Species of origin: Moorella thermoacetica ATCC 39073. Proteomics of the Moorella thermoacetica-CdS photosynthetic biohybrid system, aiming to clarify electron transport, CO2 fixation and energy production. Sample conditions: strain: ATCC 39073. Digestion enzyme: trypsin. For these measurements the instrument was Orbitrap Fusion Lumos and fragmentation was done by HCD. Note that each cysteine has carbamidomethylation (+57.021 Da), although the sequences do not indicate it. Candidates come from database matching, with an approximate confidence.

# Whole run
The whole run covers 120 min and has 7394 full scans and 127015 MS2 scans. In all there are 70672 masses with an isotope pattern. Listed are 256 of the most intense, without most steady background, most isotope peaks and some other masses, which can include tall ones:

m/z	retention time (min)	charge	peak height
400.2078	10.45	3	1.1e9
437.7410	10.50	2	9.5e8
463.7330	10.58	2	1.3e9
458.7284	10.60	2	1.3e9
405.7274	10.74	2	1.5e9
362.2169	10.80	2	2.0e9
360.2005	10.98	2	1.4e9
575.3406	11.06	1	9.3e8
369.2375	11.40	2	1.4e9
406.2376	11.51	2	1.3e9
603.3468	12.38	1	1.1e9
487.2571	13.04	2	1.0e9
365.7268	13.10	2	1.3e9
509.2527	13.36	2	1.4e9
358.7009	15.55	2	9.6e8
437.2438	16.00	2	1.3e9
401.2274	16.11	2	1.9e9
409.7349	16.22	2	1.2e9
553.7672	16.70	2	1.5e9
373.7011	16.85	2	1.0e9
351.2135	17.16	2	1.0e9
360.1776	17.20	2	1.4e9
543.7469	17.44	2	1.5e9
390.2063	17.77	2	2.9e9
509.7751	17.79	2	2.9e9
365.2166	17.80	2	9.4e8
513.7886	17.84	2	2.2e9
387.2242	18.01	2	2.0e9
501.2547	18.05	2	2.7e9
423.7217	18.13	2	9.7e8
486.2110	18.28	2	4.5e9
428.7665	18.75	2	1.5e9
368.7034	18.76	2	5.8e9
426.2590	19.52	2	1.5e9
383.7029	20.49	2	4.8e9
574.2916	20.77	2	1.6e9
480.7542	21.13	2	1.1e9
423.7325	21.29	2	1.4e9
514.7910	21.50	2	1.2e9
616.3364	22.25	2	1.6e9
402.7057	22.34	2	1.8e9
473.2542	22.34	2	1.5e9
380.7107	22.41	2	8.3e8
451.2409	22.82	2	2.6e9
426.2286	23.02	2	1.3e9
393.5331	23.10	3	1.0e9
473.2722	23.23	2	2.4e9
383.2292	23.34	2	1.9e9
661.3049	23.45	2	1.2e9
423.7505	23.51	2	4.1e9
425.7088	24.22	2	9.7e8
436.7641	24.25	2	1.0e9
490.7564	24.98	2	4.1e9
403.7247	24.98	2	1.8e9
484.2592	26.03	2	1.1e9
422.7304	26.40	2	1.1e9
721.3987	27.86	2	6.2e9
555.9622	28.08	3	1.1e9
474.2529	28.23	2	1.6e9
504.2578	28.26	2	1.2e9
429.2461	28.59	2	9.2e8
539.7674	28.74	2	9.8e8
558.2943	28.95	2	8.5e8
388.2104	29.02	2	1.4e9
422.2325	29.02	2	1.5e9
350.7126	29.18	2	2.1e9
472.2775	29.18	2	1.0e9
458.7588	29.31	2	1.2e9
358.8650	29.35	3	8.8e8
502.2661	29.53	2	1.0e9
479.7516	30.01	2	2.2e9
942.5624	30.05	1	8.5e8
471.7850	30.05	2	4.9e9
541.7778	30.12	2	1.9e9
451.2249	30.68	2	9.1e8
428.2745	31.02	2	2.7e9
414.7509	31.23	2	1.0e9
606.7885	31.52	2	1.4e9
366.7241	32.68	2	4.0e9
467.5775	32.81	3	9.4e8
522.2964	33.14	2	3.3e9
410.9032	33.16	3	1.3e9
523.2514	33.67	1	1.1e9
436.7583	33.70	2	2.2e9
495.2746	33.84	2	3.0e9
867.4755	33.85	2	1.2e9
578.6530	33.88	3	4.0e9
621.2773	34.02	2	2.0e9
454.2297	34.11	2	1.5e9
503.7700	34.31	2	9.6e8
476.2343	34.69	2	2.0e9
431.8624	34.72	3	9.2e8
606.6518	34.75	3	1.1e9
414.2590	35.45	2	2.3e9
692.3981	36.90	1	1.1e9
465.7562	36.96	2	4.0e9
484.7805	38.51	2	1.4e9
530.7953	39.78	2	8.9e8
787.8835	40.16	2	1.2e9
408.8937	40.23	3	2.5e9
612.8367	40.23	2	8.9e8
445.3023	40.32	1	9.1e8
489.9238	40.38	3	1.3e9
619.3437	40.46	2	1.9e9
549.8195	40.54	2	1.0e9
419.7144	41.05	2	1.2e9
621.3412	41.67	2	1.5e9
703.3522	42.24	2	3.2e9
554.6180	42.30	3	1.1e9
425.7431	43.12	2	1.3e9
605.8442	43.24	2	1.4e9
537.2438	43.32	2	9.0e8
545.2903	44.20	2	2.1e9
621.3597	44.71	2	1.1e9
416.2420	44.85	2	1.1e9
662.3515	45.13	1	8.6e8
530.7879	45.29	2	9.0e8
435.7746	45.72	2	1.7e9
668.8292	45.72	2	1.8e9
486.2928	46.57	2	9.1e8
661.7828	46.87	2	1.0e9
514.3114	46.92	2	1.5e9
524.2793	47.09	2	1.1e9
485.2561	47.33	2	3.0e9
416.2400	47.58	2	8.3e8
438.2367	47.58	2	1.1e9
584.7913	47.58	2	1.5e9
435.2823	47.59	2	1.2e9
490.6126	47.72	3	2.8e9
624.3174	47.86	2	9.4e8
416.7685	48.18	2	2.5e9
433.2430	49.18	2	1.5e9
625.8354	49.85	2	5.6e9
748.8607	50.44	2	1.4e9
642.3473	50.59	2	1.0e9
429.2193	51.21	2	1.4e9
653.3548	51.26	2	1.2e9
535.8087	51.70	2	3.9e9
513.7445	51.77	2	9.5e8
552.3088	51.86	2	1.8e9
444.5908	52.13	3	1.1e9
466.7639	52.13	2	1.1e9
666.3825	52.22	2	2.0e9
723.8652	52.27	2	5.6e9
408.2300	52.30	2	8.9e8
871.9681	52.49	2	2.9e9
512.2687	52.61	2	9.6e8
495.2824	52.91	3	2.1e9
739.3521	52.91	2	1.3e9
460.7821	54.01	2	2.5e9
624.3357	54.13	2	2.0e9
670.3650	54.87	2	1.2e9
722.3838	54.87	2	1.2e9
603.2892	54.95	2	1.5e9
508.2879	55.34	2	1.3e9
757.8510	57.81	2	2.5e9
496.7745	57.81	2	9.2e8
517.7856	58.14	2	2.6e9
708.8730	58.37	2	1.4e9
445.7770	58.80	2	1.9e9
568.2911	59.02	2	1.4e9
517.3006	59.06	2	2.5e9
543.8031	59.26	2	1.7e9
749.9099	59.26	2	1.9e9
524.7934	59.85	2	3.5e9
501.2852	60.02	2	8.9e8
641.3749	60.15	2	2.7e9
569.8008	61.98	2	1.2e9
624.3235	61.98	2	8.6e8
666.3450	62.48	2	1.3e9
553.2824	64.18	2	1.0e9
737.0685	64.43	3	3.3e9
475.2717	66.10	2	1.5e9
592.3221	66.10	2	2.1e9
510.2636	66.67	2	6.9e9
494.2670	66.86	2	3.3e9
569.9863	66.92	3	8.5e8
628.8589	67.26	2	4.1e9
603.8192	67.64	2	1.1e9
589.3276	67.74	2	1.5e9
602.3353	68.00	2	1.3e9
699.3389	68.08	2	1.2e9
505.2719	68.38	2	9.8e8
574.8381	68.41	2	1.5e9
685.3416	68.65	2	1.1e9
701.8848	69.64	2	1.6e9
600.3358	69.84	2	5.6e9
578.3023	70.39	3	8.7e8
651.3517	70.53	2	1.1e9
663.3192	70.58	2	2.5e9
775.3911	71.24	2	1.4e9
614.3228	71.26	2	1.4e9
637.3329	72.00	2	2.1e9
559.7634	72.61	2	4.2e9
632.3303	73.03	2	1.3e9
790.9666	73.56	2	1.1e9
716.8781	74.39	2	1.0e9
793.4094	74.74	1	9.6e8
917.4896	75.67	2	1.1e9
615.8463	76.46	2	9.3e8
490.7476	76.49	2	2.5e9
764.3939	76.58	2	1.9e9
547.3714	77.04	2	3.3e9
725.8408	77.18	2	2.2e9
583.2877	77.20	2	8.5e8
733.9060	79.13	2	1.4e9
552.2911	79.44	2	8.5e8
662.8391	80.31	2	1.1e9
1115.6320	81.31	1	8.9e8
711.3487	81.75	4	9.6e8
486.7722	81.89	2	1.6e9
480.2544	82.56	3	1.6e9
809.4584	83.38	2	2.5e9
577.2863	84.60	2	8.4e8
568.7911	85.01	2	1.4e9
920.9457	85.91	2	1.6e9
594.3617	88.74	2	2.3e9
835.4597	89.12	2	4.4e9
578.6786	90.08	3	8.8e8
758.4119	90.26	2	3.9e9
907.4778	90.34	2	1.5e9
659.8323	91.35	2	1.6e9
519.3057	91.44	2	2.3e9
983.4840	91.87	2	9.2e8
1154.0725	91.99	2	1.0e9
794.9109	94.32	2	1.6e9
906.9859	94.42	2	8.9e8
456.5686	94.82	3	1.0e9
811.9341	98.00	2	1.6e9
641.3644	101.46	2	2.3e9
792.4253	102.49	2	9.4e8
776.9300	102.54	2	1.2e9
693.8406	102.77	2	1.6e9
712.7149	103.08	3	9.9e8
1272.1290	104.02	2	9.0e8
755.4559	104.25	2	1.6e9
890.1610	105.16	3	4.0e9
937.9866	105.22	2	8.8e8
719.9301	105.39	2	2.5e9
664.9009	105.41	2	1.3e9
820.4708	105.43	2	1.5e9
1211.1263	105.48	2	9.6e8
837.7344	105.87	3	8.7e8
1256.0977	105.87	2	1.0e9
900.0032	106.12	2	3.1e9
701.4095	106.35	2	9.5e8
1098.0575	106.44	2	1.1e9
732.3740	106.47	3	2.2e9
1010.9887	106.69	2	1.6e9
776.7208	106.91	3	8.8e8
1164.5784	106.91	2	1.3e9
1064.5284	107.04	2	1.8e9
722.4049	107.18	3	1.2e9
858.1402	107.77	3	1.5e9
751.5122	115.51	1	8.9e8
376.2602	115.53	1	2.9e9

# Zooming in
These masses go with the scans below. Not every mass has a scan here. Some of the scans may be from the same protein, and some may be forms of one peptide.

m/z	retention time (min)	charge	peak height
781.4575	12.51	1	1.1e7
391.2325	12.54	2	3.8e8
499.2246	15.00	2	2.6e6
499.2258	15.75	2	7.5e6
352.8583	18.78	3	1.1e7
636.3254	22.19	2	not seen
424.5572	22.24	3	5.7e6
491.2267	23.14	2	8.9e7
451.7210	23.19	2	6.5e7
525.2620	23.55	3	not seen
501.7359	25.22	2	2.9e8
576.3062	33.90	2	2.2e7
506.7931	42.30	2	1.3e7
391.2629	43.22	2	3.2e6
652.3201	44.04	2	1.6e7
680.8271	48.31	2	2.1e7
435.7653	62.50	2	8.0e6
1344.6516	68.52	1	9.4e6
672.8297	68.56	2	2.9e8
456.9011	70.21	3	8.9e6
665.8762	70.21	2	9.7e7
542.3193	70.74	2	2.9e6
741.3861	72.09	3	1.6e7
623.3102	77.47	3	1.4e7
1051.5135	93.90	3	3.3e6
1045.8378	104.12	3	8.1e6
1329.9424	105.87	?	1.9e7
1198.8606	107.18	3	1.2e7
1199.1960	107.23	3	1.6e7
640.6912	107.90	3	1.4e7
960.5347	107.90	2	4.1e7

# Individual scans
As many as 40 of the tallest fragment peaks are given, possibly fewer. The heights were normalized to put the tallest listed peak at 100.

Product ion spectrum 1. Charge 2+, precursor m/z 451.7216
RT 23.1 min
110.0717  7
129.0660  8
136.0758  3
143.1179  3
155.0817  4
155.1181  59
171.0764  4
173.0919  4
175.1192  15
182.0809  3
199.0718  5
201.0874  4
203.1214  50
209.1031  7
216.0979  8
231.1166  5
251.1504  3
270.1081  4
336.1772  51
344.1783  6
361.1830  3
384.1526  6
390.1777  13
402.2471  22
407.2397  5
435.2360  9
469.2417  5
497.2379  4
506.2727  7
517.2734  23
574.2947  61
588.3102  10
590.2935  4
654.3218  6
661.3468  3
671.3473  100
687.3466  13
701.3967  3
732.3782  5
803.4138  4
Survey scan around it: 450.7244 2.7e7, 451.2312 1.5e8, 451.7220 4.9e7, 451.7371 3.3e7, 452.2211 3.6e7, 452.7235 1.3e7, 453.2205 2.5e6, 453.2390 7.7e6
Matched peaks: 110.0717 is imm. H, 136.0758 is imm. Y, 182.0809 is y1, 199.0718 is b2-NH3, 216.0979 is b2, 344.1783 is y6^2, 361.1830 is b7^2, 390.1777 is y3, 590.2935 is y5, 687.3466 is y6
Hits:
#1 TNPSIHAY | low, 60%
Source protein: Radical SAM (Moth_0231, Q2RLX3), if the peptide is right

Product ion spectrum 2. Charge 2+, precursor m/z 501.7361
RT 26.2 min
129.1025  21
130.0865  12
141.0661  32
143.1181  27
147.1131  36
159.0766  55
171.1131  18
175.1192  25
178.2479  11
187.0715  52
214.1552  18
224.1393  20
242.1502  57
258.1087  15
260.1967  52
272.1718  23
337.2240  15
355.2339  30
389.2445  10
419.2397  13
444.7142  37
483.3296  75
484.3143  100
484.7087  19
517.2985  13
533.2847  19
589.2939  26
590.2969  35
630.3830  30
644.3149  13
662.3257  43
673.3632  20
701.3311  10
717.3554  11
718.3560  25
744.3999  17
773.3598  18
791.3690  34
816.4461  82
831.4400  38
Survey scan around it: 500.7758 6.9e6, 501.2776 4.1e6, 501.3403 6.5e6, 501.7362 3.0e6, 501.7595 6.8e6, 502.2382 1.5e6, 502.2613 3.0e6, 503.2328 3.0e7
Matched peaks: 175.1192 is y1, 272.1718 is y2, 419.2397 is y3, 444.7142 is y7^2, 533.2847 is y4, 644.3149 is y5-H2O, 662.3257 is y5, 773.3598 is y6-H2O, 791.3690 is y6
Hits:
#1 NPEENFPR | high, 99%
Source protein: Radical SAM (Moth_0231, Q2RLX3)

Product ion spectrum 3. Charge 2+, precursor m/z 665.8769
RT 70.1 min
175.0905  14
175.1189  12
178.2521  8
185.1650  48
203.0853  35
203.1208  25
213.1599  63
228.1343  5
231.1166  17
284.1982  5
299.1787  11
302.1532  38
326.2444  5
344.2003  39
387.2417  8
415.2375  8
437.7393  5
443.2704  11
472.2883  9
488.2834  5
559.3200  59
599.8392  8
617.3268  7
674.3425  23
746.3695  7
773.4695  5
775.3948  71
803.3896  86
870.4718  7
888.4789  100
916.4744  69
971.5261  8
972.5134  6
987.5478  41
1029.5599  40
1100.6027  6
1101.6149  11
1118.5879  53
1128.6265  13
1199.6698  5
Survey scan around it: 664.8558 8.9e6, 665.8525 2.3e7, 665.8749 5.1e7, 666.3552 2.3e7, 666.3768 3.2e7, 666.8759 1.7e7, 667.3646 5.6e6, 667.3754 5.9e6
Matched peaks: 175.1189 is y1, 185.1650 is a2, 203.1208 is int(VM-CO), 213.1599 is b2, 231.1166 is int(VM), 344.2003 is b3, 443.2704 is b4, 472.2883 is y4, 559.3200 is y5, 674.3425 is y6, 775.3948 is y7, 870.4718 is y8-H2O, 888.4789 is y8, 987.5478 is y9, 1118.5879 is y10
Hits:
#1 LVMVLTDSPSIR | high, 99%
Source protein: Lysine--tRNA ligase (lysS, Q2RM49)
Probable co-eluting peptide: MAVILGEEELAR, charge 2, m/z 665.86; its peaks: 203.0853 is b2, 302.1532 is b3, 415.2375 is b4, 488.2834 is y4, 617.3268 is y5, 746.3695 is y6, 803.3896 is y7, 916.4744 is y8, 1029.5599 is y9, 1128.6265 is y10, 1199.6698 is y11

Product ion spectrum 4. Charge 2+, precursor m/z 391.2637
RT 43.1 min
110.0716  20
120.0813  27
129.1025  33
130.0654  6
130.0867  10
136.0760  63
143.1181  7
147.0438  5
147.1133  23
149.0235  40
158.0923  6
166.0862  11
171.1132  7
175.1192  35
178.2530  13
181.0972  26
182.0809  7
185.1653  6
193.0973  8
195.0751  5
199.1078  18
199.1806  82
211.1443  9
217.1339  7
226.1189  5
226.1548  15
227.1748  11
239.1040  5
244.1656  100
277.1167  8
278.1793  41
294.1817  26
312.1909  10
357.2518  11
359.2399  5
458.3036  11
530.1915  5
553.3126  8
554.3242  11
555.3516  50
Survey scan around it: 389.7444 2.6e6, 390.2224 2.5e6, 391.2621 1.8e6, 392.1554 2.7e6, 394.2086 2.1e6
Matched peaks: 129.1025 is y1-H2O, 130.0867 is y1-NH3, 147.1133 is y1, 171.1132 is int(PT-CO), 181.0972 is int(PT-H2O), 199.1078 is int(PT), 199.1806 is a2, 211.1443 is int(LP), 226.1548 is y2-H2O, 227.1748 is b2, 244.1656 is y2, 278.1793 is y5^2, 294.1817 is int(LPT-H2O), 312.1909 is int(LPT), 357.2518 is y3, 458.3036 is y4, 555.3516 is y5
Hits:
#1 LLPTIPK | fairly high, 90%
Source protein: Spore germination protein-like protein (Moth_0516, Q2RL43)

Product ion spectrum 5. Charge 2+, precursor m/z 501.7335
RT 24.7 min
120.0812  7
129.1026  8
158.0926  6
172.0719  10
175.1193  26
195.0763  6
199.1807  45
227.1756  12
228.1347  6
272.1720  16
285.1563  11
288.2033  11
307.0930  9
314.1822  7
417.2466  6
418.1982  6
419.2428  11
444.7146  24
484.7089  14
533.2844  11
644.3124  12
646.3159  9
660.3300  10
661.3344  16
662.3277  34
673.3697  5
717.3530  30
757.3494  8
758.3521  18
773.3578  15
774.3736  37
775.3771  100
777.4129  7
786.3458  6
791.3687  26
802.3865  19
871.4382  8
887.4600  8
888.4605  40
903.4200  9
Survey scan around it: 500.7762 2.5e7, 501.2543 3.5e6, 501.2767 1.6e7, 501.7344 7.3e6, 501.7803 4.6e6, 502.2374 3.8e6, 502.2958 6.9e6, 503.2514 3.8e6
The same precursor as scan 2. The peaks in common include scan 2's y1, y2, y3, y4, y5, y6 and y7^2.
Matched peaks: 120.0812 is imm. F, 158.0926 is y1-NH3, 175.1193 is y1, 195.0763 is b2-NH3, 272.1720 is y2, 419.2428 is y3, 444.7146 is y7^2, 533.2844 is y4, 644.3124 is y5-H2O, 662.3277 is y5, 773.3578 is y6-H2O, 791.3687 is y6
Hits:
#1 NPEENFPR | fairly high, 90%
Source protein: Radical SAM (Moth_0231, Q2RLX3)
Probable co-eluting peptide: ILNNEEIR, charge 2, m/z 500.78; its peaks: 227.1756 is b2, 288.2033 is y2, 417.2466 is y3, 660.3300 is y5, 774.3736 is y6, 887.4600 is y7

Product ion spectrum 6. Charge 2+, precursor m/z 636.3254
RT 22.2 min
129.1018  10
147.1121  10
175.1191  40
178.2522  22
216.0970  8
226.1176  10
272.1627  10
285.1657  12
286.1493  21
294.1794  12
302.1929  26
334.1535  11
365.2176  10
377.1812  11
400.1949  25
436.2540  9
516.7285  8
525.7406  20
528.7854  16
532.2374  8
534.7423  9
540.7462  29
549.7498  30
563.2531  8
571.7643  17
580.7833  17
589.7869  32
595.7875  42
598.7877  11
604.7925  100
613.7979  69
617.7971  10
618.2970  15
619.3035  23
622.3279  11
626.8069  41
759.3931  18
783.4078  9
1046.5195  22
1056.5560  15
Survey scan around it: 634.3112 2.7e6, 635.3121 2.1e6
Matched peaks: 175.1191 is y1, 216.0970 is b2, 528.7854 is y9^2, 622.3279 is y5, 759.3931 is y6, 1056.5560 is y9
Hits:
#1 TNPSIHAYVNR | fairly high, 90%
Source protein: Radical SAM (Moth_0231, Q2RLX3)

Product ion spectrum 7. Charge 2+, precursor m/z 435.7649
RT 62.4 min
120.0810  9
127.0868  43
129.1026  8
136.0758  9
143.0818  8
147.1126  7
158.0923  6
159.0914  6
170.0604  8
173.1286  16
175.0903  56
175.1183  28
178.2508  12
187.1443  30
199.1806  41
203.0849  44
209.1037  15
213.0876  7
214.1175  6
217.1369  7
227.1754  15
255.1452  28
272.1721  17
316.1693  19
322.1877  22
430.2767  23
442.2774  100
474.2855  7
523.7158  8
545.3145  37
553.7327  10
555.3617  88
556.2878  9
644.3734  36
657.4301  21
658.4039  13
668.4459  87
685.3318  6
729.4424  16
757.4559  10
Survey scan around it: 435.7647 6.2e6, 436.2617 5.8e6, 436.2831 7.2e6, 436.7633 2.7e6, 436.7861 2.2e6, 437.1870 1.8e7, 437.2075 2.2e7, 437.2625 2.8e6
Matched peaks: 158.0923 is y1-NH3, 175.0903 is a2, 175.1183 is y1, 199.1806 is int(LL-CO), 203.0849 is b2, 227.1754 is int(LL), 255.1452 is y2-NH3, 272.1721 is y2, 316.1693 is b3, 442.2774 is y4, 555.3617 is y5, 668.4459 is y6
Hits:
#1 AMLLGIPR | high, 99%
Source protein: Radical SAM (Moth_0231, Q2RLX3)

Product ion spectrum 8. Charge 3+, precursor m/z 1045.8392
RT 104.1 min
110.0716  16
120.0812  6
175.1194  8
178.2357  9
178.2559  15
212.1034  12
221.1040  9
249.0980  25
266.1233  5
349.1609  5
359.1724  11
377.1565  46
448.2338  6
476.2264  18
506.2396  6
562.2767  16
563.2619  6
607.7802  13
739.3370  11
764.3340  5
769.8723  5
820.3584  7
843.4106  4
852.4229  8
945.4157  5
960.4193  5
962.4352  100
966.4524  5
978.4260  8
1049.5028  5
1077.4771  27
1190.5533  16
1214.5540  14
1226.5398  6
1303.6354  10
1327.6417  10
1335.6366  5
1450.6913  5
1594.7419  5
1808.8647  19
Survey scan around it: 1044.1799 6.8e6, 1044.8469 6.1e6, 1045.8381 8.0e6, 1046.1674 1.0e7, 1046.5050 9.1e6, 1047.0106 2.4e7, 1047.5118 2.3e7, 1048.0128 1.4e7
Matched peaks: 110.0716 is imm. H, 120.0812 is imm. F, 175.1194 is y1, 212.1034 is int(PN), 221.1040 is a2, 249.0980 is b2, 266.1233 is int(HQ), 349.1609 is a3, 359.1724 is int(PNF), 377.1565 is b3, 448.2338 is a4, 476.2264 is b4, 506.2396 is int(PNFF), 562.2767 is y4, 563.2619 is b5, 607.7802 is b11^2, 764.3340 is y6, 769.8723 is b14^2, 820.3584 is b7, 843.4106 is b15^2, 945.4157 is y8-NH3, 960.4193 is b9-H2O, 962.4352 is y8, 978.4260 is b9, 1190.5533 is y10, 1214.5540 is b11, 1303.6354 is y11, 1327.6417 is b12, 1450.6913 is y12, 1808.8647 is y15
Hits:
#1 [-17.0265]-QHQVSQETGVHIPNFFLLDPTSDCNLR | high, 99%
Source protein: Radical SAM (Moth_0231, Q2RLX3)

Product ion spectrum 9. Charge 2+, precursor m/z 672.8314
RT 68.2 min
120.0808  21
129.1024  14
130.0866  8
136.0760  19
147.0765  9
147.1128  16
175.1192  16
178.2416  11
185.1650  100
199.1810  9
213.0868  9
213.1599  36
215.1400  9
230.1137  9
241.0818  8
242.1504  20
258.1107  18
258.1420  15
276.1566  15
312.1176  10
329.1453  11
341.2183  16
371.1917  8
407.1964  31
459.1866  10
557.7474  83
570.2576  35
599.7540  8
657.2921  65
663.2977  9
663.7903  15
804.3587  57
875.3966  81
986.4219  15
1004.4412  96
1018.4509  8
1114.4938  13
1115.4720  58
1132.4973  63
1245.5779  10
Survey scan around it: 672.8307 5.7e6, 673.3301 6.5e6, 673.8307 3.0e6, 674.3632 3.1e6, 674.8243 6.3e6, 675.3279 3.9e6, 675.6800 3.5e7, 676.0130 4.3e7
Matched peaks: 120.0808 is imm. F, 129.1024 is y1-H2O, 130.0866 is y1-NH3, 136.0760 is imm. Y, 147.1128 is y1, 185.1650 is a2, 213.1599 is b2, 230.1137 is int(QE-CO), 242.1504 is int(LQ), 258.1107 is int(QE), 258.1420 is y2-H2O, 276.1566 is y2, 329.1453 is y5^2, 341.2183 is b3, 371.1917 is int(LQE), 407.1964 is y3, 557.7474 is y9-H2O^2, 570.2576 is y4, 657.2921 is y5, 804.3587 is y6, 875.3966 is y7, 986.4219 is y8-H2O, 1004.4412 is y8, 1114.4938 is y9-H2O, 1115.4720 is y9-NH3, 1132.4973 is y9, 1245.5779 is y10
Hits:
#1 VLQEAFSYMEK | high, 99%
Source protein: Radical SAM (Moth_0231, Q2RLX3)

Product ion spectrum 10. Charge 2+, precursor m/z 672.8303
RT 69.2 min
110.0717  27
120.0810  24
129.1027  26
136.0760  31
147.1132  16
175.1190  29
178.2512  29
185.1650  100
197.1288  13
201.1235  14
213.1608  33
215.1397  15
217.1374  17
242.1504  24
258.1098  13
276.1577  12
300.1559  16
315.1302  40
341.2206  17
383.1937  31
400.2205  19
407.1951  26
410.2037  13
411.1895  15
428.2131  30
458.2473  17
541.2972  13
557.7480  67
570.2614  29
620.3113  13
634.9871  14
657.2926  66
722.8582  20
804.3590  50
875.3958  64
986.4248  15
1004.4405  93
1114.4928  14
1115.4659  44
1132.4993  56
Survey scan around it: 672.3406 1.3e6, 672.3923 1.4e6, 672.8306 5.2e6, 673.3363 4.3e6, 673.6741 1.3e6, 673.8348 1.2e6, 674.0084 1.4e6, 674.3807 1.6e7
Same precursor as scan 9. Recurring here: scan 9's y2, y3, y4, y5, y6, y7, y8 and y9.
Matched peaks: 120.0810 is imm. F, 129.1027 is y1-H2O, 136.0760 is imm. Y, 147.1132 is y1, 185.1650 is a2, 213.1608 is b2, 242.1504 is int(LQ), 258.1098 is int(QE), 276.1577 is y2, 341.2206 is b3, 407.1951 is y3, 541.2972 is b5, 557.7480 is y9-H2O^2, 570.2614 is y4, 657.2926 is y5, 804.3590 is y6, 875.3958 is y7, 986.4248 is y8-H2O, 1004.4405 is y8, 1114.4928 is y9-H2O, 1115.4659 is y9-NH3, 1132.4993 is y9
Hits:
#1 VLQEAFSYMEK | high, 99%
Source protein: Radical SAM (Moth_0231, Q2RLX3)

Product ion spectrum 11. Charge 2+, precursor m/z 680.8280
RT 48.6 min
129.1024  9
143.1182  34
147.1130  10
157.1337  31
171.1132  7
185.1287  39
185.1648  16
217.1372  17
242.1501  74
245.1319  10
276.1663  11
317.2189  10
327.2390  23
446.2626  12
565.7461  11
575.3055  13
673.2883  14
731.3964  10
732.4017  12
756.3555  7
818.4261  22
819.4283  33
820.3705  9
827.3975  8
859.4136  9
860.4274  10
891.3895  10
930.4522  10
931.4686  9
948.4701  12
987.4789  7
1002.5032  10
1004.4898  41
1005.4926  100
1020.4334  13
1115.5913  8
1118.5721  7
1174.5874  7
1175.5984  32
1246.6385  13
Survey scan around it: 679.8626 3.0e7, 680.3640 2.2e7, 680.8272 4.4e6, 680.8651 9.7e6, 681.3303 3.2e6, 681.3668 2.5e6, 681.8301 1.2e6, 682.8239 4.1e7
Compared with scan 9, this peptide measures about 15.99 Da heavier. The peaks in common include scan 9's y1. Moved by the same mass: scan 9's y5 to 673.2883, y7 to 891.3895, y8 to 1020.4334.
Matched peaks: 129.1024 is y1-H2O, 147.1130 is y1, 185.1648 is a2, 565.7461 is y9-H2O^2, 673.2883 is y5, 756.3555 is y6-CH4SO, 827.3975 is y7-CH4SO, 891.3895 is y7, 1020.4334 is y8
Hits:
#1 VLQEAFSYM[+15.9949]EK | fairly high, 90%
Source protein: Radical SAM (Moth_0231, Q2RLX3)
Probable co-eluting peptide: IAGIGESGVEEAVK, charge 2, m/z 679.86; its peaks: 185.1287 is b2, 242.1501 is b3, 317.2189 is y3, 446.2626 is y4, 575.3055 is y5, 731.3964 is y7, 818.4261 is y8, 1004.4898 is y10

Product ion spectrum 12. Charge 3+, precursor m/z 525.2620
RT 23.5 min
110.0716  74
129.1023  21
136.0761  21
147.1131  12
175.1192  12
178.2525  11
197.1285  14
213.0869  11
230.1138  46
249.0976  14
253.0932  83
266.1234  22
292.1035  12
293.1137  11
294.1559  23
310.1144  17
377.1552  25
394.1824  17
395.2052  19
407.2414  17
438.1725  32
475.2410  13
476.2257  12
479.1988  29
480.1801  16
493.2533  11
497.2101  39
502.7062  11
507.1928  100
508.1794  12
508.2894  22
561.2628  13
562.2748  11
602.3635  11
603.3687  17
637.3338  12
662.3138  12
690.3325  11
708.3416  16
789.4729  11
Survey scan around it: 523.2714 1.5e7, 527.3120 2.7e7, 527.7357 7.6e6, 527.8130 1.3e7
Matched peaks: 110.0716 is imm. H, 213.0869 is y2-NH3, 230.1138 is y2, 249.0976 is b2-NH3, 266.1234 is b2, 294.1559 is int(GVH), 377.1552 is b3-NH3, 394.1824 is b3, 395.2052 is int(TGVH), 407.2414 is int(GVHI), 475.2410 is b4-H2O, 476.2257 is b4-NH3, 493.2533 is b4, 562.2748 is b5-H2O, 690.3325 is b6-H2O, 708.3416 is b6
Hits:
#1 QHQVSQETGVHIPN | fairly high, 90%
Source protein: Radical SAM (Moth_0231, Q2RLX3)

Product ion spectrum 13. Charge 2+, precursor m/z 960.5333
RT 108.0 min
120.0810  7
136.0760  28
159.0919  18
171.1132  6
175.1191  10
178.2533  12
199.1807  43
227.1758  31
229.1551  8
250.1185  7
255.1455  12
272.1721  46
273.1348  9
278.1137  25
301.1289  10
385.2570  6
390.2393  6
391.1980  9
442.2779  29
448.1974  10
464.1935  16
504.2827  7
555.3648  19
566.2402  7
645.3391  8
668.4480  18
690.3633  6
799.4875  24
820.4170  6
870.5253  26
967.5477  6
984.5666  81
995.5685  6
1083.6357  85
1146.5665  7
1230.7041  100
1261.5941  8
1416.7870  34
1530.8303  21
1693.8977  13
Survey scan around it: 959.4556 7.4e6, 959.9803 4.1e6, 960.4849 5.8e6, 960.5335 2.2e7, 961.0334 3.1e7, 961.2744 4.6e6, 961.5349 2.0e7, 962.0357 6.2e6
Compared with scan 7, this peptide measures about 1049.54 Da heavier. The peaks in common include that scan's y1, y2, y4, y5 and y6.
Matched peaks: 120.0810 is imm. F, 136.0760 is imm. Y, 159.0919 is imm. W, 171.1132 is int(LG), 175.1191 is y1, 199.1807 is a2, 227.1758 is b2, 250.1185 is int(YN-CO), 255.1455 is y2-NH3, 272.1721 is y2, 273.1348 is int(NW-CO), 278.1137 is int(YN), 301.1289 is int(NW), 385.2570 is y3, 390.2393 is b3, 391.1980 is int(IYN), 442.2779 is y4, 448.1974 is int(NWF), 464.1935 is int(YNW), 504.2827 is b4, 555.3648 is y5, 668.4480 is y6, 690.3633 is b5, 799.4875 is y7, 870.5253 is y8, 967.5477 is y9-NH3, 984.5666 is y9, 1083.6357 is y10, 1230.7041 is y11, 1416.7870 is y12, 1530.8303 is y13, 1693.8977 is y14
Hits:
#1 LIYNWFVNAMLLGIPR | high, 99%
Source protein: Radical SAM (Moth_0231, Q2RLX3)

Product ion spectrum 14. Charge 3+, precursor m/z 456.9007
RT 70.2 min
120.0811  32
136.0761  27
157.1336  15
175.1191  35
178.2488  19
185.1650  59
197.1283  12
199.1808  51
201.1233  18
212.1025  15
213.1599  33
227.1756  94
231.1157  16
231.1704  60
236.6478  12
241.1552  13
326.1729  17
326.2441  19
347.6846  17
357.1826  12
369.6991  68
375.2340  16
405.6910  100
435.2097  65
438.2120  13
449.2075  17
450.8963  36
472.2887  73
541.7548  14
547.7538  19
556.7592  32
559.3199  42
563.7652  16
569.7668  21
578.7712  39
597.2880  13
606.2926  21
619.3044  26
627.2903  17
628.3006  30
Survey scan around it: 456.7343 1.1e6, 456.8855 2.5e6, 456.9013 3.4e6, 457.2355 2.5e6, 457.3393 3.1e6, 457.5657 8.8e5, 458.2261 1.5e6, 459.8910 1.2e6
Compared with scan 3, this peptide measures about 37.94 Da heavier. The peaks in common include scan 3's b2, y1, y4 and y5.
Matched peaks: 175.1191 is y1, 185.1650 is a2, 213.1599 is b2, 236.6478 is y4^2, 375.2340 is y3, 450.8963 is parent-H2O^3, 472.2887 is y4, 559.3199 is y5, 569.7668 is y10-H2O^2, 578.7712 is y10^2, 619.3044 is y11-H2O^2, 628.3006 is y11^2
Hits:
#1 LVMVLTDSPSIR and a calcium ion in place of two protons (+37.947 Da), position not fixed by the fragments | fairly high, 90%
Source protein: Lysine--tRNA ligase (lysS, Q2RM49)

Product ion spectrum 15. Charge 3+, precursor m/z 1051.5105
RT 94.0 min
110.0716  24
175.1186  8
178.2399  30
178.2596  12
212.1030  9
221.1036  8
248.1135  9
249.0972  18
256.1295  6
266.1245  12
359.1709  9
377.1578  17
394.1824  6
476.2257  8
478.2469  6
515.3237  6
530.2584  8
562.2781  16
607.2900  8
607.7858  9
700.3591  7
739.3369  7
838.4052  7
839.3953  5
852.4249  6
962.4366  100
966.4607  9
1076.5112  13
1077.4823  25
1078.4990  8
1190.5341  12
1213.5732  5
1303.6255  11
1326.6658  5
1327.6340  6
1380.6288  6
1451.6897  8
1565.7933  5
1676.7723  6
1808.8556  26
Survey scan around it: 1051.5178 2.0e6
Against scan 8, this peptide measures about 17.01 Da heavier. Shared peaks include that scan's y1, y4, y8, y10, y11 and y15.
Matched peaks: 110.0716 is imm. H, 175.1186 is y1, 212.1030 is int(PN), 248.1135 is b2-H2O, 249.0972 is b2-NH3, 266.1245 is b2, 359.1709 is int(PNF), 377.1578 is b3-NH3, 394.1824 is b3, 476.2257 is b4-NH3, 562.2781 is y4, 607.2900 is b11-H2O^2, 607.7858 is b11-NH3^2, 962.4366 is y8, 1076.5112 is b10-H2O, 1190.5341 is y10, 1213.5732 is b11-H2O, 1303.6255 is y11, 1326.6658 is b12-H2O, 1327.6340 is b12-NH3, 1808.8556 is y15
Hits:
#1 QHQVSQETGVHIPNFFLLDPTSDCNLR | fairly high, 90%
Source protein: Radical SAM (Moth_0231, Q2RLX3)

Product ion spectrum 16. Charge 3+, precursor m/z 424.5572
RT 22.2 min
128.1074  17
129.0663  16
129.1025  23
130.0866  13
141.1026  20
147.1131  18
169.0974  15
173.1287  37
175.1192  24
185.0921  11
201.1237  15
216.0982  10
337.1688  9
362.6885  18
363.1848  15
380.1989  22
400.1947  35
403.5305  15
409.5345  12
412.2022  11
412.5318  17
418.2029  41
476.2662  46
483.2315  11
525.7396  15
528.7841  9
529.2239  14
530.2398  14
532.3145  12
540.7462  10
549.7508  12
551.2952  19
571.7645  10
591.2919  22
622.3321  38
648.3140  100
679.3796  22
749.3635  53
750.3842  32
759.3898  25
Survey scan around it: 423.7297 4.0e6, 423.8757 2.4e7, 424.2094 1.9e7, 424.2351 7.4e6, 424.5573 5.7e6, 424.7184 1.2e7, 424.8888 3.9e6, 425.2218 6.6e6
Same neutral mass as scan 6, in a different charge state and at about the same time. Shared peaks include that scan's b2, y1, y5, y6 and y9^2.
Matched peaks: 175.1192 is y1, 216.0982 is b2, 380.1989 is y6^2, 528.7841 is y9^2, 551.2952 is y4, 622.3321 is y5, 759.3898 is y6
Hits:
#1 TNPSIHAYVNR | high, 99%
Source protein: Radical SAM (Moth_0231, Q2RLX3)
Probable co-eluting peptide: VTGDGLMR, charge 2, m/z 424.72; its peaks: 201.1237 is b2, 476.2662 is y4, 591.2919 is y5, 648.3140 is y6, 749.3635 is y7

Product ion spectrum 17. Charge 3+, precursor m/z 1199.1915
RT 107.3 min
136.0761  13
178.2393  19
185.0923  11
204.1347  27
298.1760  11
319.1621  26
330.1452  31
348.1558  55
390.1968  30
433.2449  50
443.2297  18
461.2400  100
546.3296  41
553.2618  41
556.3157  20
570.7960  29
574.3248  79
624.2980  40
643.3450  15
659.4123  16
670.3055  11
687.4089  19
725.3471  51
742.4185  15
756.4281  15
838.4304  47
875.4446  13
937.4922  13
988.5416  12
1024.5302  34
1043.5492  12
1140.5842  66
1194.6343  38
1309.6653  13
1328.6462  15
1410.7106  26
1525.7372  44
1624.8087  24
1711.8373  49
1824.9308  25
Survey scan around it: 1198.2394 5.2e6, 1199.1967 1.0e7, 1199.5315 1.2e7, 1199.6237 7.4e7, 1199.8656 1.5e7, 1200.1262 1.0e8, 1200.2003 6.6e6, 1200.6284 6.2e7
Matched peaks: 136.0761 is imm. Y, 443.2297 is y4-NH3, 556.3157 is y5-NH3, 570.7960 is y12^2, 875.4446 is y9, 1140.5842 is y12, 1328.6462 is y14
Hits:
#1 AAGDEEAHMMDEDFLQALEYGMPPAGGMGIGIDR picked at isotope +1 | low, 50%
#2 AAGDEEAHMMDEDFLQ[+0.9840]ALEYGMPPAGGMGIGIDR | very low, 10%
Source protein: Lysine--tRNA ligase (lysS, Q2RM49), if the peptide is right

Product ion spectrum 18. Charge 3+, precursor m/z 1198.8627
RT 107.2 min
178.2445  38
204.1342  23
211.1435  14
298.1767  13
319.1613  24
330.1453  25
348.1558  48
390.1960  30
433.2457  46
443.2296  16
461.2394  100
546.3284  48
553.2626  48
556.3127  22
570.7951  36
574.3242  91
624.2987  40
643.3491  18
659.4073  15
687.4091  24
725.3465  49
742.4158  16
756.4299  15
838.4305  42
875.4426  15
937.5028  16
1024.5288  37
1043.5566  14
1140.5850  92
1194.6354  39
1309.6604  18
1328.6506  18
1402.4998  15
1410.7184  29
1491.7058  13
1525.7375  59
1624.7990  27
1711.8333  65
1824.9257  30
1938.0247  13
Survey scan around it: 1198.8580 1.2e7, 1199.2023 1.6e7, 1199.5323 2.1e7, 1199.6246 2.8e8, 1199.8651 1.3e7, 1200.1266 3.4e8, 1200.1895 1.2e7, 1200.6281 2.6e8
Matched peaks: 443.2296 is y4-NH3, 556.3127 is y5-NH3, 570.7951 is y12^2, 875.4426 is y9, 1140.5850 is y12, 1328.6506 is y14, 1402.4998 is b13, 1491.7058 is y15
Hits:
#1 AAGDEEAHMMDEDFLQALEYGMPPAGGMGIGIDR | low, 60%
Source protein: Lysine--tRNA ligase (lysS, Q2RM49), if the peptide is right
Probable co-eluting peptide: IPSYLLSVDTDGLSVLTAYADGK, charge 2, m/z 1199.62; its peaks: 204.1342 is y2, 211.1435 is b2, 298.1767 is b3, 319.1613 is y3, 390.1960 is y4, 461.2394 is b4, 553.2626 is y5, 574.3242 is b5, 624.2987 is y6, 687.4091 is b6, 725.3465 is y7, 838.4305 is y8, 937.5028 is y9, 1024.5288 is y10, 1194.6354 is y12, 1309.6604 is y13, 1410.7184 is y14, 1525.7375 is y15, 1711.8333 is y17, 1824.9257 is y18

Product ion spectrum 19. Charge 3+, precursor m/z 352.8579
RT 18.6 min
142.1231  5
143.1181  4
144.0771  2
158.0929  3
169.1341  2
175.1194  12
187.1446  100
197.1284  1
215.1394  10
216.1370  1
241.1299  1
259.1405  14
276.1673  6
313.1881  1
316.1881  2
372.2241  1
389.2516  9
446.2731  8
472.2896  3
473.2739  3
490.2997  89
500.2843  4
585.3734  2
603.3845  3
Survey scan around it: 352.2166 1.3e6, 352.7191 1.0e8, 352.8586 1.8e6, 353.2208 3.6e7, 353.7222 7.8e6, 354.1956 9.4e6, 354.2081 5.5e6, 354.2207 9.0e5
Matched peaks: none made
Hits: unknown

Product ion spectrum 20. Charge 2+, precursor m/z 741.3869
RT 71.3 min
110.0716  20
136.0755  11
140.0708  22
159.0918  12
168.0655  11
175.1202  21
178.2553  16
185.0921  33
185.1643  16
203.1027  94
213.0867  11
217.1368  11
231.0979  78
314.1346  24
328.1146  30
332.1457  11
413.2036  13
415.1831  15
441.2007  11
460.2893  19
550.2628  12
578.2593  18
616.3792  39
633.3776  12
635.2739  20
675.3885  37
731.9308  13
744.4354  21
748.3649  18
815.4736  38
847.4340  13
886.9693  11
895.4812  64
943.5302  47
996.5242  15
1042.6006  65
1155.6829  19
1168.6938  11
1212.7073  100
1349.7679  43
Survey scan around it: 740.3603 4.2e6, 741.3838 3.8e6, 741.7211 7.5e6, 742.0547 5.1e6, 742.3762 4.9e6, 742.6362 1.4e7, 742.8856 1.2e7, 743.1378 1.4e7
Matched peaks: none made
Hits: unidentified
A peptide near this m/z would explain some peaks: TETTPDDIHGIVQAQGVLTAR, charge 3, m/z 741.39; its peaks: 175.1202 is y1, 231.0979 is b2, 332.1457 is b3, 460.2893 is y4, 616.3792 is y6, 744.4354 is y7, 815.4736 is y8, 943.5302 is y9, 1042.6006 is y10, 1155.6829 is y11, 1212.7073 is y12, 1349.7679 is y13

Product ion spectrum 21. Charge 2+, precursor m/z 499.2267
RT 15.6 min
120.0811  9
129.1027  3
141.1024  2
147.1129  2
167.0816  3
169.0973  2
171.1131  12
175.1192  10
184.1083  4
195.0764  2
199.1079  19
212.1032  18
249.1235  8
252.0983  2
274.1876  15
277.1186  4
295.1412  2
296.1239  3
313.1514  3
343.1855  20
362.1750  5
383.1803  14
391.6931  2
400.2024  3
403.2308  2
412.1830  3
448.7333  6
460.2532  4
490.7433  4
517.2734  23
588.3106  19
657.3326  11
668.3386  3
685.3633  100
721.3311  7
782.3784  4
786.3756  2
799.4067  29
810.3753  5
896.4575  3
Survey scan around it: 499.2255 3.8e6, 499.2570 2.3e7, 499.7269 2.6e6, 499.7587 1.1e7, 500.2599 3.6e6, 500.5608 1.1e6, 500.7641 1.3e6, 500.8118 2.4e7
Matched peaks: 120.0811 is imm. F, 175.1192 is y1, 249.1235 is a2, 277.1186 is b2, 657.3326 is y6-CH4SO, 721.3311 is y6, 786.3756 is y7-CH4SO
Hits:
#1 FEAQM[+15.9949]AER | fairly high, 90%
Source protein: Lysine--tRNA ligase (lysS, Q2RM49)
Probable co-eluting peptide: TPNPAGGEVR, charge 2, m/z 499.26; its peaks: 199.1079 is b2, 274.1876 is y2, 313.1514 is b3, 403.2308 is y3, 460.2532 is y4, 517.2734 is y5, 588.3106 is y6, 685.3633 is y7, 799.4067 is y8, 896.4575 is y9

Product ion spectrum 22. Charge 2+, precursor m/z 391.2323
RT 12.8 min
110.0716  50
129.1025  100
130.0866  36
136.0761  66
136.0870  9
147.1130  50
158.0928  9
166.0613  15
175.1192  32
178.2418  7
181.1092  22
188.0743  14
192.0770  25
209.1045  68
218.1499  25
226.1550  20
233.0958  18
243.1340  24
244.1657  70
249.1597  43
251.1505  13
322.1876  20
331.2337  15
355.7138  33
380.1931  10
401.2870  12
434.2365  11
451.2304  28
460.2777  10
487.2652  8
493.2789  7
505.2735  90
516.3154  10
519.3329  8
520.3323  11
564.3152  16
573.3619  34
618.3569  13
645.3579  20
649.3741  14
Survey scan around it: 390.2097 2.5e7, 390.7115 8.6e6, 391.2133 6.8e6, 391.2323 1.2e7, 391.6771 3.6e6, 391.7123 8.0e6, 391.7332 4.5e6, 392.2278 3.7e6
Matched peaks: 110.0716 is imm. H, 129.1025 is y1-H2O, 130.0866 is y1-NH3, 147.1130 is y1, 181.1092 is a2, 209.1045 is b2, 218.1499 is y2, 322.1876 is b3, 331.2337 is y3, 355.7138 is y6^2, 380.1931 is int(HLE), 451.2304 is b4, 460.2777 is y4, 493.2789 is int(HLEL), 564.3152 is b5, 573.3619 is y5
Hits:
#1 AHLELAK | high, 99%
Source protein: Radical SAM (Moth_0231, Q2RLX3)

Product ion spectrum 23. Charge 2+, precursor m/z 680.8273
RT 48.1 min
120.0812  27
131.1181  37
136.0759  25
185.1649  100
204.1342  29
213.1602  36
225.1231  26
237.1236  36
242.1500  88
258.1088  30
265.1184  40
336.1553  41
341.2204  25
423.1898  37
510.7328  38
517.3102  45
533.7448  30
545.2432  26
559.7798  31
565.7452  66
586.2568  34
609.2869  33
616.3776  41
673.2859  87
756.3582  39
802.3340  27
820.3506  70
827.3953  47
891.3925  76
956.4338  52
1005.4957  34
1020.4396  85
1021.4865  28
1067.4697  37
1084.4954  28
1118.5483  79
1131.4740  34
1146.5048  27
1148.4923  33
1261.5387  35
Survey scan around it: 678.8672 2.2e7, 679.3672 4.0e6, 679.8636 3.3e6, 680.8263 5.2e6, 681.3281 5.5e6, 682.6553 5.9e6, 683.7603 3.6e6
The same precursor as scan 11. Recurring here: scan 11's y5, y7 and y8.
Matched peaks: 120.0812 is imm. F, 136.0759 is imm. Y, 185.1649 is a2, 213.1602 is b2, 242.1500 is int(LQ), 258.1088 is int(QE), 341.2204 is b3, 423.1898 is y3, 565.7452 is y9-H2O^2, 586.2568 is y4, 609.2869 is y5-CH4SO, 673.2859 is y5, 756.3582 is y6-CH4SO, 802.3340 is y6-H2O, 820.3506 is y6, 827.3953 is y7-CH4SO, 891.3925 is y7, 956.4338 is y8-CH4SO, 1020.4396 is y8, 1067.4697 is b9-H2O, 1084.4954 is y9-CH4SO, 1131.4740 is y9-NH3, 1148.4923 is y9
Hits:
#1 VLQEAFSYM[+15.9949]EK | high, 99%
Source protein: Radical SAM (Moth_0231, Q2RLX3)

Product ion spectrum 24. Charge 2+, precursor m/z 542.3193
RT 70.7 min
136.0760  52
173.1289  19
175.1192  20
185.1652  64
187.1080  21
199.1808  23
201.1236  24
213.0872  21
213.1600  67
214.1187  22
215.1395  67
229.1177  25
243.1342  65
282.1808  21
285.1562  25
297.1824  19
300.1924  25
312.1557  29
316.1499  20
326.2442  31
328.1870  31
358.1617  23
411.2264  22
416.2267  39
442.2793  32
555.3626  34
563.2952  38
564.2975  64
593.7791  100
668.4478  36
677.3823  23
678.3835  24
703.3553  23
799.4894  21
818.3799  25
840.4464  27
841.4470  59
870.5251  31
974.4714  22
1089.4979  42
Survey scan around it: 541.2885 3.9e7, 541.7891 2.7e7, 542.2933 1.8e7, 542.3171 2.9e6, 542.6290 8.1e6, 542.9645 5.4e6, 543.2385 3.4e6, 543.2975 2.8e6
Compared with scan 7, this peptide measures about 213.11 Da heavier. Recurring here: that scan's y1, y4, y5 and y6.
Matched peaks: 175.1192 is y1, 214.1187 is b2, 285.1562 is b3, 442.2793 is y4, 555.3626 is y5, 668.4478 is y6, 799.4894 is y7, 870.5251 is y8
Hits:
#1 VNAMLLGIPR | high, 99%
Source protein: Radical SAM (Moth_0231, Q2RLX3)

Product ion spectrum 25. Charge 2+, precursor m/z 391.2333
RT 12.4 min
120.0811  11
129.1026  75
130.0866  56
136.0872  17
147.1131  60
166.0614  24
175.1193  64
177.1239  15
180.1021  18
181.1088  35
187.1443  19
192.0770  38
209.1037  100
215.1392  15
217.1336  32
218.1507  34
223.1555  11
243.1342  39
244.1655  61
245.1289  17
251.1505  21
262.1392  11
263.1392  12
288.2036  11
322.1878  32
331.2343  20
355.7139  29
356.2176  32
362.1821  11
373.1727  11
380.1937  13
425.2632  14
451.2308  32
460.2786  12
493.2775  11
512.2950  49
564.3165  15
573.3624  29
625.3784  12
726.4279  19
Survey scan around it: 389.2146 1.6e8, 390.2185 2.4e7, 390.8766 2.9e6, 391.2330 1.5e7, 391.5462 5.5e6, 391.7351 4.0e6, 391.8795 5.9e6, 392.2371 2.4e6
The same precursor as scan 22 and at about the same time. The peaks in common include that scan's b4, b5, y1, y2, y3, y4, y5 and y6^2.
Matched peaks: 129.1026 is y1-H2O, 130.0866 is y1-NH3, 147.1131 is y1, 181.1088 is a2, 209.1037 is b2, 218.1507 is y2, 322.1878 is b3, 331.2343 is y3, 355.7139 is y6^2, 356.2176 is int(LEL), 362.1821 is int(HLE-H2O), 380.1937 is int(HLE), 451.2308 is b4, 460.2786 is y4, 493.2775 is int(HLEL), 564.3165 is b5, 573.3624 is y5
Hits:
#1 AHLELAK | high, 99%
Source protein: Radical SAM (Moth_0231, Q2RLX3)

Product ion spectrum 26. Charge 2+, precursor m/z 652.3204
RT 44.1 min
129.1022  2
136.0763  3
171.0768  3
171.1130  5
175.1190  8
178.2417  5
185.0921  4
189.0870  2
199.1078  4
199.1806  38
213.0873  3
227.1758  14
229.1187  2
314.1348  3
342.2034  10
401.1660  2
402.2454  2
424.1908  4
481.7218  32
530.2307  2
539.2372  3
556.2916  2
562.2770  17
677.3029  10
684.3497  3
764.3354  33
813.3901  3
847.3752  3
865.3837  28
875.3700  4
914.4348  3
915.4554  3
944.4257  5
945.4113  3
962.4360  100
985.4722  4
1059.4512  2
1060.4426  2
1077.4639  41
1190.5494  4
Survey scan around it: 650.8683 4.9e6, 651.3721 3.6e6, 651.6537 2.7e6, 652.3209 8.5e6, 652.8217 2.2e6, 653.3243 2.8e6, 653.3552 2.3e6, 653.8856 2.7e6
Relative to scan 15, this peptide measures about 1848.88 Da lighter. Recurring here: scan 15's y1, y4, y8 and y10.
Matched peaks: 171.0768 is int(TS-H2O), 171.1130 is int(PT-CO), 175.1190 is y1, 185.0921 is int(DP-CO), 189.0870 is int(TS), 199.1078 is int(PT), 199.1806 is a2, 213.0873 is int(DP), 227.1758 is b2, 229.1187 is int(LD), 314.1348 is int(DPT), 342.2034 is b3, 401.1660 is int(DPTS), 402.2454 is y3, 424.1908 is y7-H2O^2, 481.7218 is y8^2, 530.2307 is y9-H2O^2, 539.2372 is y9^2, 562.2770 is y4, 677.3029 is y5, 764.3354 is y6, 847.3752 is y7-H2O, 865.3837 is y7, 944.4257 is y8-H2O, 945.4113 is y8-NH3, 962.4360 is y8, 1059.4512 is y9-H2O, 1060.4426 is y9-NH3, 1077.4639 is y9, 1190.5494 is y10
Hits:
#1 LLDPTSDCNLR | high, 99%
Source protein: Radical SAM (Moth_0231, Q2RLX3)

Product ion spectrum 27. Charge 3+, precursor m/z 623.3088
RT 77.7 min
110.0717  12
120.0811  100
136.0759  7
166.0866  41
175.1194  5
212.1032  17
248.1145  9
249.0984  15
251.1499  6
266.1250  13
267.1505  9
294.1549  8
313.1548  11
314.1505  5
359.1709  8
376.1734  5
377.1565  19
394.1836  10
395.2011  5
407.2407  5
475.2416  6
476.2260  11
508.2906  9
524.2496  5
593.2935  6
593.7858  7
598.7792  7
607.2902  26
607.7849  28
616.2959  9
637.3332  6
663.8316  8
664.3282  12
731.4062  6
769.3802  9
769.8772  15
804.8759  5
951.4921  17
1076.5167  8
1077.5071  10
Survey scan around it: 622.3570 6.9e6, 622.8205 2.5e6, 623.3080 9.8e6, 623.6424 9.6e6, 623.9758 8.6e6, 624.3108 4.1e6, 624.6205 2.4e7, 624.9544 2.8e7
Compared with scan 12, the neutral mass is about 294.14 Da heavier. Recurring here: that scan's b2 and b3. Shifted by that mass: that scan's y2 to 524.2496 (y4 here).
Matched peaks: 110.0717 is imm. H, 120.0811 is imm. F, 166.0866 is y1, 212.1032 is int(PN), 248.1145 is b2-H2O, 249.0984 is b2-NH3, 251.1499 is int(HI), 266.1250 is b2, 294.1549 is int(GVH), 313.1548 is y2, 359.1709 is int(PNF), 376.1734 is b3-H2O, 377.1565 is b3-NH3, 394.1836 is b3, 395.2011 is int(TGVH), 407.2407 is int(GVHI), 475.2416 is b4-H2O, 476.2260 is b4-NH3, 524.2496 is y4, 607.2902 is b11-H2O^2, 607.7849 is b11-NH3^2, 616.2959 is b11^2, 637.3332 is y5, 663.8316 is b12-H2O^2, 664.3282 is b12-NH3^2, 769.3802 is b14-H2O^2, 769.8772 is b14-NH3^2, 1076.5167 is b10-H2O, 1077.5071 is b10-NH3
Hits:
#1 QHQVSQETGVHIPNFF | fairly high, 90%
Source protein: Radical SAM (Moth_0231, Q2RLX3)

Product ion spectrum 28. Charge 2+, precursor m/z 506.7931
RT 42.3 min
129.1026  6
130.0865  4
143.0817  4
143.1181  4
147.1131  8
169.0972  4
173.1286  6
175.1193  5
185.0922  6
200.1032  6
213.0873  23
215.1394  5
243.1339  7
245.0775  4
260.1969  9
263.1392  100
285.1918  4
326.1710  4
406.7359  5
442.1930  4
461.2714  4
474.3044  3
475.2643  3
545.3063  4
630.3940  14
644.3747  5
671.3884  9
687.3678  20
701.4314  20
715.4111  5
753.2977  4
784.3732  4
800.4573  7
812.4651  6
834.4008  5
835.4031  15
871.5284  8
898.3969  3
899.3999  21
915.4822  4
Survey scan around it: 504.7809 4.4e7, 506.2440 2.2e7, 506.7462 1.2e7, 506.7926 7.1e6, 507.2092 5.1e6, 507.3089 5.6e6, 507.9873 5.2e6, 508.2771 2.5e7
Matched peaks: 173.1286 is a2, 175.1193 is y1, 406.7359 is y8^2, 545.3063 is y5, 644.3747 is y6, 715.4111 is y7, 812.4651 is y8
Hits:
#1 SIPAVEGIAR | fairly high, 90%
Source protein: Spore germination protein-like protein (Moth_0516, Q2RL43)
Probable co-eluting peptide: AAGLAGVTVVR, charge 2, m/z 507.31; its peaks: 143.0817 is b2, 200.1032 is b3, 474.3044 is y4, 630.3940 is y6, 701.4314 is y7

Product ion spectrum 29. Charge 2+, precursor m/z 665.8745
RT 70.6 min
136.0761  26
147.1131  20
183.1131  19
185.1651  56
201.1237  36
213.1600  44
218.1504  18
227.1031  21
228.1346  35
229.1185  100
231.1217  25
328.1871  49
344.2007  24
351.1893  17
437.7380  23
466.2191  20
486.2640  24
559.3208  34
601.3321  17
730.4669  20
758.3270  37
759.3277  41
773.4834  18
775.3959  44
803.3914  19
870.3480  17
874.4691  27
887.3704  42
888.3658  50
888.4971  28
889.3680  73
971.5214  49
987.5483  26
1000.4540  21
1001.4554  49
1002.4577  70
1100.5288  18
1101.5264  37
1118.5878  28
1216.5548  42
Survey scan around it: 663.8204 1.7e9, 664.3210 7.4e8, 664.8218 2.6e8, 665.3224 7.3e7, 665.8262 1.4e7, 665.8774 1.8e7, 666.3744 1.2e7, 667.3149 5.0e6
Same precursor as scan 3 and at about the same time. Shared peaks include scan 3's b2, b3, y5, y7, y9 and y10.
Matched peaks: 185.1651 is a2, 213.1600 is b2, 344.2007 is b3, 559.3208 is y5, 775.3959 is y7, 987.5483 is y9, 1118.5878 is y10
Hits:
#1 LVMVLTDSPSIR | fairly high, 90%
Source protein: Lysine--tRNA ligase (lysS, Q2RM49)

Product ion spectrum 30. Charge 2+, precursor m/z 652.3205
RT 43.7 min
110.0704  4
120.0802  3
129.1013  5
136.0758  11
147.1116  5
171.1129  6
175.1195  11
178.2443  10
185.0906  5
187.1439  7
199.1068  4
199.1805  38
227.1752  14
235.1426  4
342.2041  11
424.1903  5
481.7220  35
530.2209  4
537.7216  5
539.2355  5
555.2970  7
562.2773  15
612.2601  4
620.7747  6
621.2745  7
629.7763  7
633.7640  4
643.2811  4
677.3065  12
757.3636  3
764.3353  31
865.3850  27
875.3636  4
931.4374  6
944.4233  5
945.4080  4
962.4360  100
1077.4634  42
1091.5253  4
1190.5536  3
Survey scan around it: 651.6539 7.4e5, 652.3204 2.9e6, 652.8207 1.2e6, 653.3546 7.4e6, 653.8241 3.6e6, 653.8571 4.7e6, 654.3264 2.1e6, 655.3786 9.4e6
Same precursor as scan 26 and at about the same time. The peaks in common include that scan's y5, y6, y7, y8, y8^2, y9, y9^2 and y10.
Matched peaks: 171.1129 is int(PT-CO), 175.1195 is y1, 199.1068 is int(PT), 199.1805 is a2, 227.1752 is b2, 342.2041 is b3, 424.1903 is y7-H2O^2, 481.7220 is y8^2, 539.2355 is y9^2, 562.2773 is y4, 677.3065 is y5, 764.3353 is y6, 865.3850 is y7, 944.4233 is y8-H2O, 945.4080 is y8-NH3, 962.4360 is y8, 1077.4634 is y9, 1190.5536 is y10
Hits:
#1 LLDPTSDCNLR | high, 99%
Source protein: Radical SAM (Moth_0231, Q2RLX3)

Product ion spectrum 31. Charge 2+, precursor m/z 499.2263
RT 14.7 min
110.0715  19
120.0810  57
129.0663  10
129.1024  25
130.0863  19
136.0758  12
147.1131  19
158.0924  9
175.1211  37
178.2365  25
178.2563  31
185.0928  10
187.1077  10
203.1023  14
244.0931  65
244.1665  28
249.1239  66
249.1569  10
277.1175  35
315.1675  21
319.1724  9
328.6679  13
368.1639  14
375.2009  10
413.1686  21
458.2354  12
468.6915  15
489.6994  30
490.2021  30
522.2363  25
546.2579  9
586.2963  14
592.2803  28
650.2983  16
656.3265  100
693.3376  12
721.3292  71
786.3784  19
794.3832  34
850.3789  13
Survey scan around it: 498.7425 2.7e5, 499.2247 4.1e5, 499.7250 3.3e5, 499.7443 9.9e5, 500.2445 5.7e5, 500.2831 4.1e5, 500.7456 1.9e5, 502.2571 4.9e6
The same precursor as scan 21. The peaks in common include that scan's b2, y1 and y6.
Matched peaks: 120.0810 is imm. F, 158.0924 is y1-NH3, 175.1211 is y1, 249.1239 is a2, 277.1175 is b2, 375.2009 is y3, 458.2354 is y4-CH4SO, 522.2363 is y4, 586.2963 is y5-CH4SO, 650.2983 is y5, 721.3292 is y6, 786.3784 is y7-CH4SO, 850.3789 is y7
Hits:
#1 FEAQM[+15.9949]AER | high, 99%
Source protein: Lysine--tRNA ligase (lysS, Q2RM49)

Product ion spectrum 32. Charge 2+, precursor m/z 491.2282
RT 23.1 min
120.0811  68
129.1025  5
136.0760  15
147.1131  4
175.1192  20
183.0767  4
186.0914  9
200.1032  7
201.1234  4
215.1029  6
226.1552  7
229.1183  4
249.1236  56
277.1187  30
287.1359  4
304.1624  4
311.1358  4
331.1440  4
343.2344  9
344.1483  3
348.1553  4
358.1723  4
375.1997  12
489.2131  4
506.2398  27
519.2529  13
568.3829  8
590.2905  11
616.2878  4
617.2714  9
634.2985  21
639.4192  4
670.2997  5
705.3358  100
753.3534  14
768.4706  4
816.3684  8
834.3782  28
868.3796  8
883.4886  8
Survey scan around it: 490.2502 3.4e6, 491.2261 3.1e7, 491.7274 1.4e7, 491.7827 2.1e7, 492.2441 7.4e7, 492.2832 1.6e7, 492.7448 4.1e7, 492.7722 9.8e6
Relative to scan 31, this peptide measures about 16.00 Da lighter. Recurring here: that scan's b2, y1 and y3. Moved by the same mass: that scan's y4 to 506.2398, y5 to 634.2985, y6 to 705.3358, y7 to 834.3782.
Matched peaks: 120.0811 is imm. F, 175.1192 is y1, 200.1032 is int(AQ), 249.1236 is a2, 277.1187 is b2, 287.1359 is y2-NH3, 304.1624 is y2, 331.1440 is int(AQM), 348.1553 is b3, 358.1723 is y3-NH3, 375.1997 is y3, 489.2131 is y4-NH3, 506.2398 is y4, 616.2878 is y5-H2O, 617.2714 is y5-NH3, 634.2985 is y5, 705.3358 is y6, 816.3684 is y7-H2O, 834.3782 is y7
Hits:
#1 FEAQMAER | high, 99%
Source protein: Lysine--tRNA ligase (lysS, Q2RM49)
Probable co-eluting peptide: LDYASAGER, charge 2, m/z 491.24; its peaks: 229.1183 is b2, 519.2529 is y5, 590.2905 is y6, 753.3534 is y7, 868.3796 is y8

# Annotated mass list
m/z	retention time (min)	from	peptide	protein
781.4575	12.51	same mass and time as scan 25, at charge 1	AHLELAK	Radical SAM (Q2RLX3)
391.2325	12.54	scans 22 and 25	AHLELAK	Radical SAM (Q2RLX3)
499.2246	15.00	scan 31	FEAQM[+15.9949]AER	lysS
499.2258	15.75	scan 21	FEAQM[+15.9949]AER	lysS
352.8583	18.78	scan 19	unassigned	-
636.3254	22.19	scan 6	TNPSIHAYVNR	Radical SAM (Q2RLX3)
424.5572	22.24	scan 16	TNPSIHAYVNR	Radical SAM (Q2RLX3)
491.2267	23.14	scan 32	FEAQMAER	lysS
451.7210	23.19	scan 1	TNPSIHAY (uncertain)	Radical SAM (Q2RLX3), if the peptide is right
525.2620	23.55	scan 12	QHQVSQETGVHIPN	Radical SAM (Q2RLX3)
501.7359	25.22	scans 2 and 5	NPEENFPR	Radical SAM (Q2RLX3)
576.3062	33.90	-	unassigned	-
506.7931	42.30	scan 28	SIPAVEGIAR	Spore germination protein-like protein (Q2RL43)
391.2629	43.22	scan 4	LLPTIPK	Spore germination protein-like protein (Q2RL43)
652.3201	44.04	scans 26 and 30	LLDPTSDCNLR	Radical SAM (Q2RLX3)
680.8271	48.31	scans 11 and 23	VLQEAFSYM[+15.9949]EK	Radical SAM (Q2RLX3)
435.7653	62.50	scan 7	AMLLGIPR	Radical SAM (Q2RLX3)
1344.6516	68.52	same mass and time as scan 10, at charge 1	VLQEAFSYMEK	Radical SAM (Q2RLX3)
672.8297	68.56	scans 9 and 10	VLQEAFSYMEK	Radical SAM (Q2RLX3)
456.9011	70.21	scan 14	LVMVLTDSPSIR + a calcium ion in place of two protons (+37.947 Da) (site open)	lysS
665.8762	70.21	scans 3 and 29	LVMVLTDSPSIR	lysS
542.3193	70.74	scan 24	VNAMLLGIPR	Radical SAM (Q2RLX3)
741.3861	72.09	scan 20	unassigned	-
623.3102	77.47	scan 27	QHQVSQETGVHIPNFF	Radical SAM (Q2RLX3)
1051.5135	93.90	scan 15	QHQVSQETGVHIPNFFLLDPTSDCNLR	Radical SAM (Q2RLX3)
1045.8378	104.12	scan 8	[-17.0265]-QHQVSQETGVHIPNFFLLDPTSDCNLR	Radical SAM (Q2RLX3)
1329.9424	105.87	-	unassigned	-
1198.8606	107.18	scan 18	AAGDEEAHMMDEDFLQALEYGMPPAGGMGIGIDR (uncertain)	lysS, if the peptide is right
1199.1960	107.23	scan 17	AAGDEEAHMMDEDFLQALEYGMPPAGGMGIGIDR picked at isotope +1 (only a guess)	lysS, if the peptide is right
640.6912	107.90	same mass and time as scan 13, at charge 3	LIYNWFVNAMLLGIPR	Radical SAM (Q2RLX3)
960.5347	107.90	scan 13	LIYNWFVNAMLLGIPR	Radical SAM (Q2RLX3)

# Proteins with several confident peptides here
- Scans 2, 5, 6, 7, 8, 9, 10, 11, 12, 13, 15, 16, 22, 23, 24, 25, 26, 27 and 30: 11 peptides of Radical SAM (Moth_0231, Q2RLX3). These scans cover residues 23-29, 36-54, 81-91 and 103-145 of its 479 residues. Scan 1 may belong here too.
- Scans 3, 14, 21, 29, 31 and 32: 2 peptides of Lysine--tRNA ligase (lysS, Q2RM49). These scans cover residues 423-430 and 465-476 of its 489 residues. Scans 17 and 18 may belong here too.
- Scans 4 and 28: 2 peptides of Spore germination protein-like protein (Moth_0516, Q2RL43). These scans cover residues 84-93 and 109-115 of its 200 residues.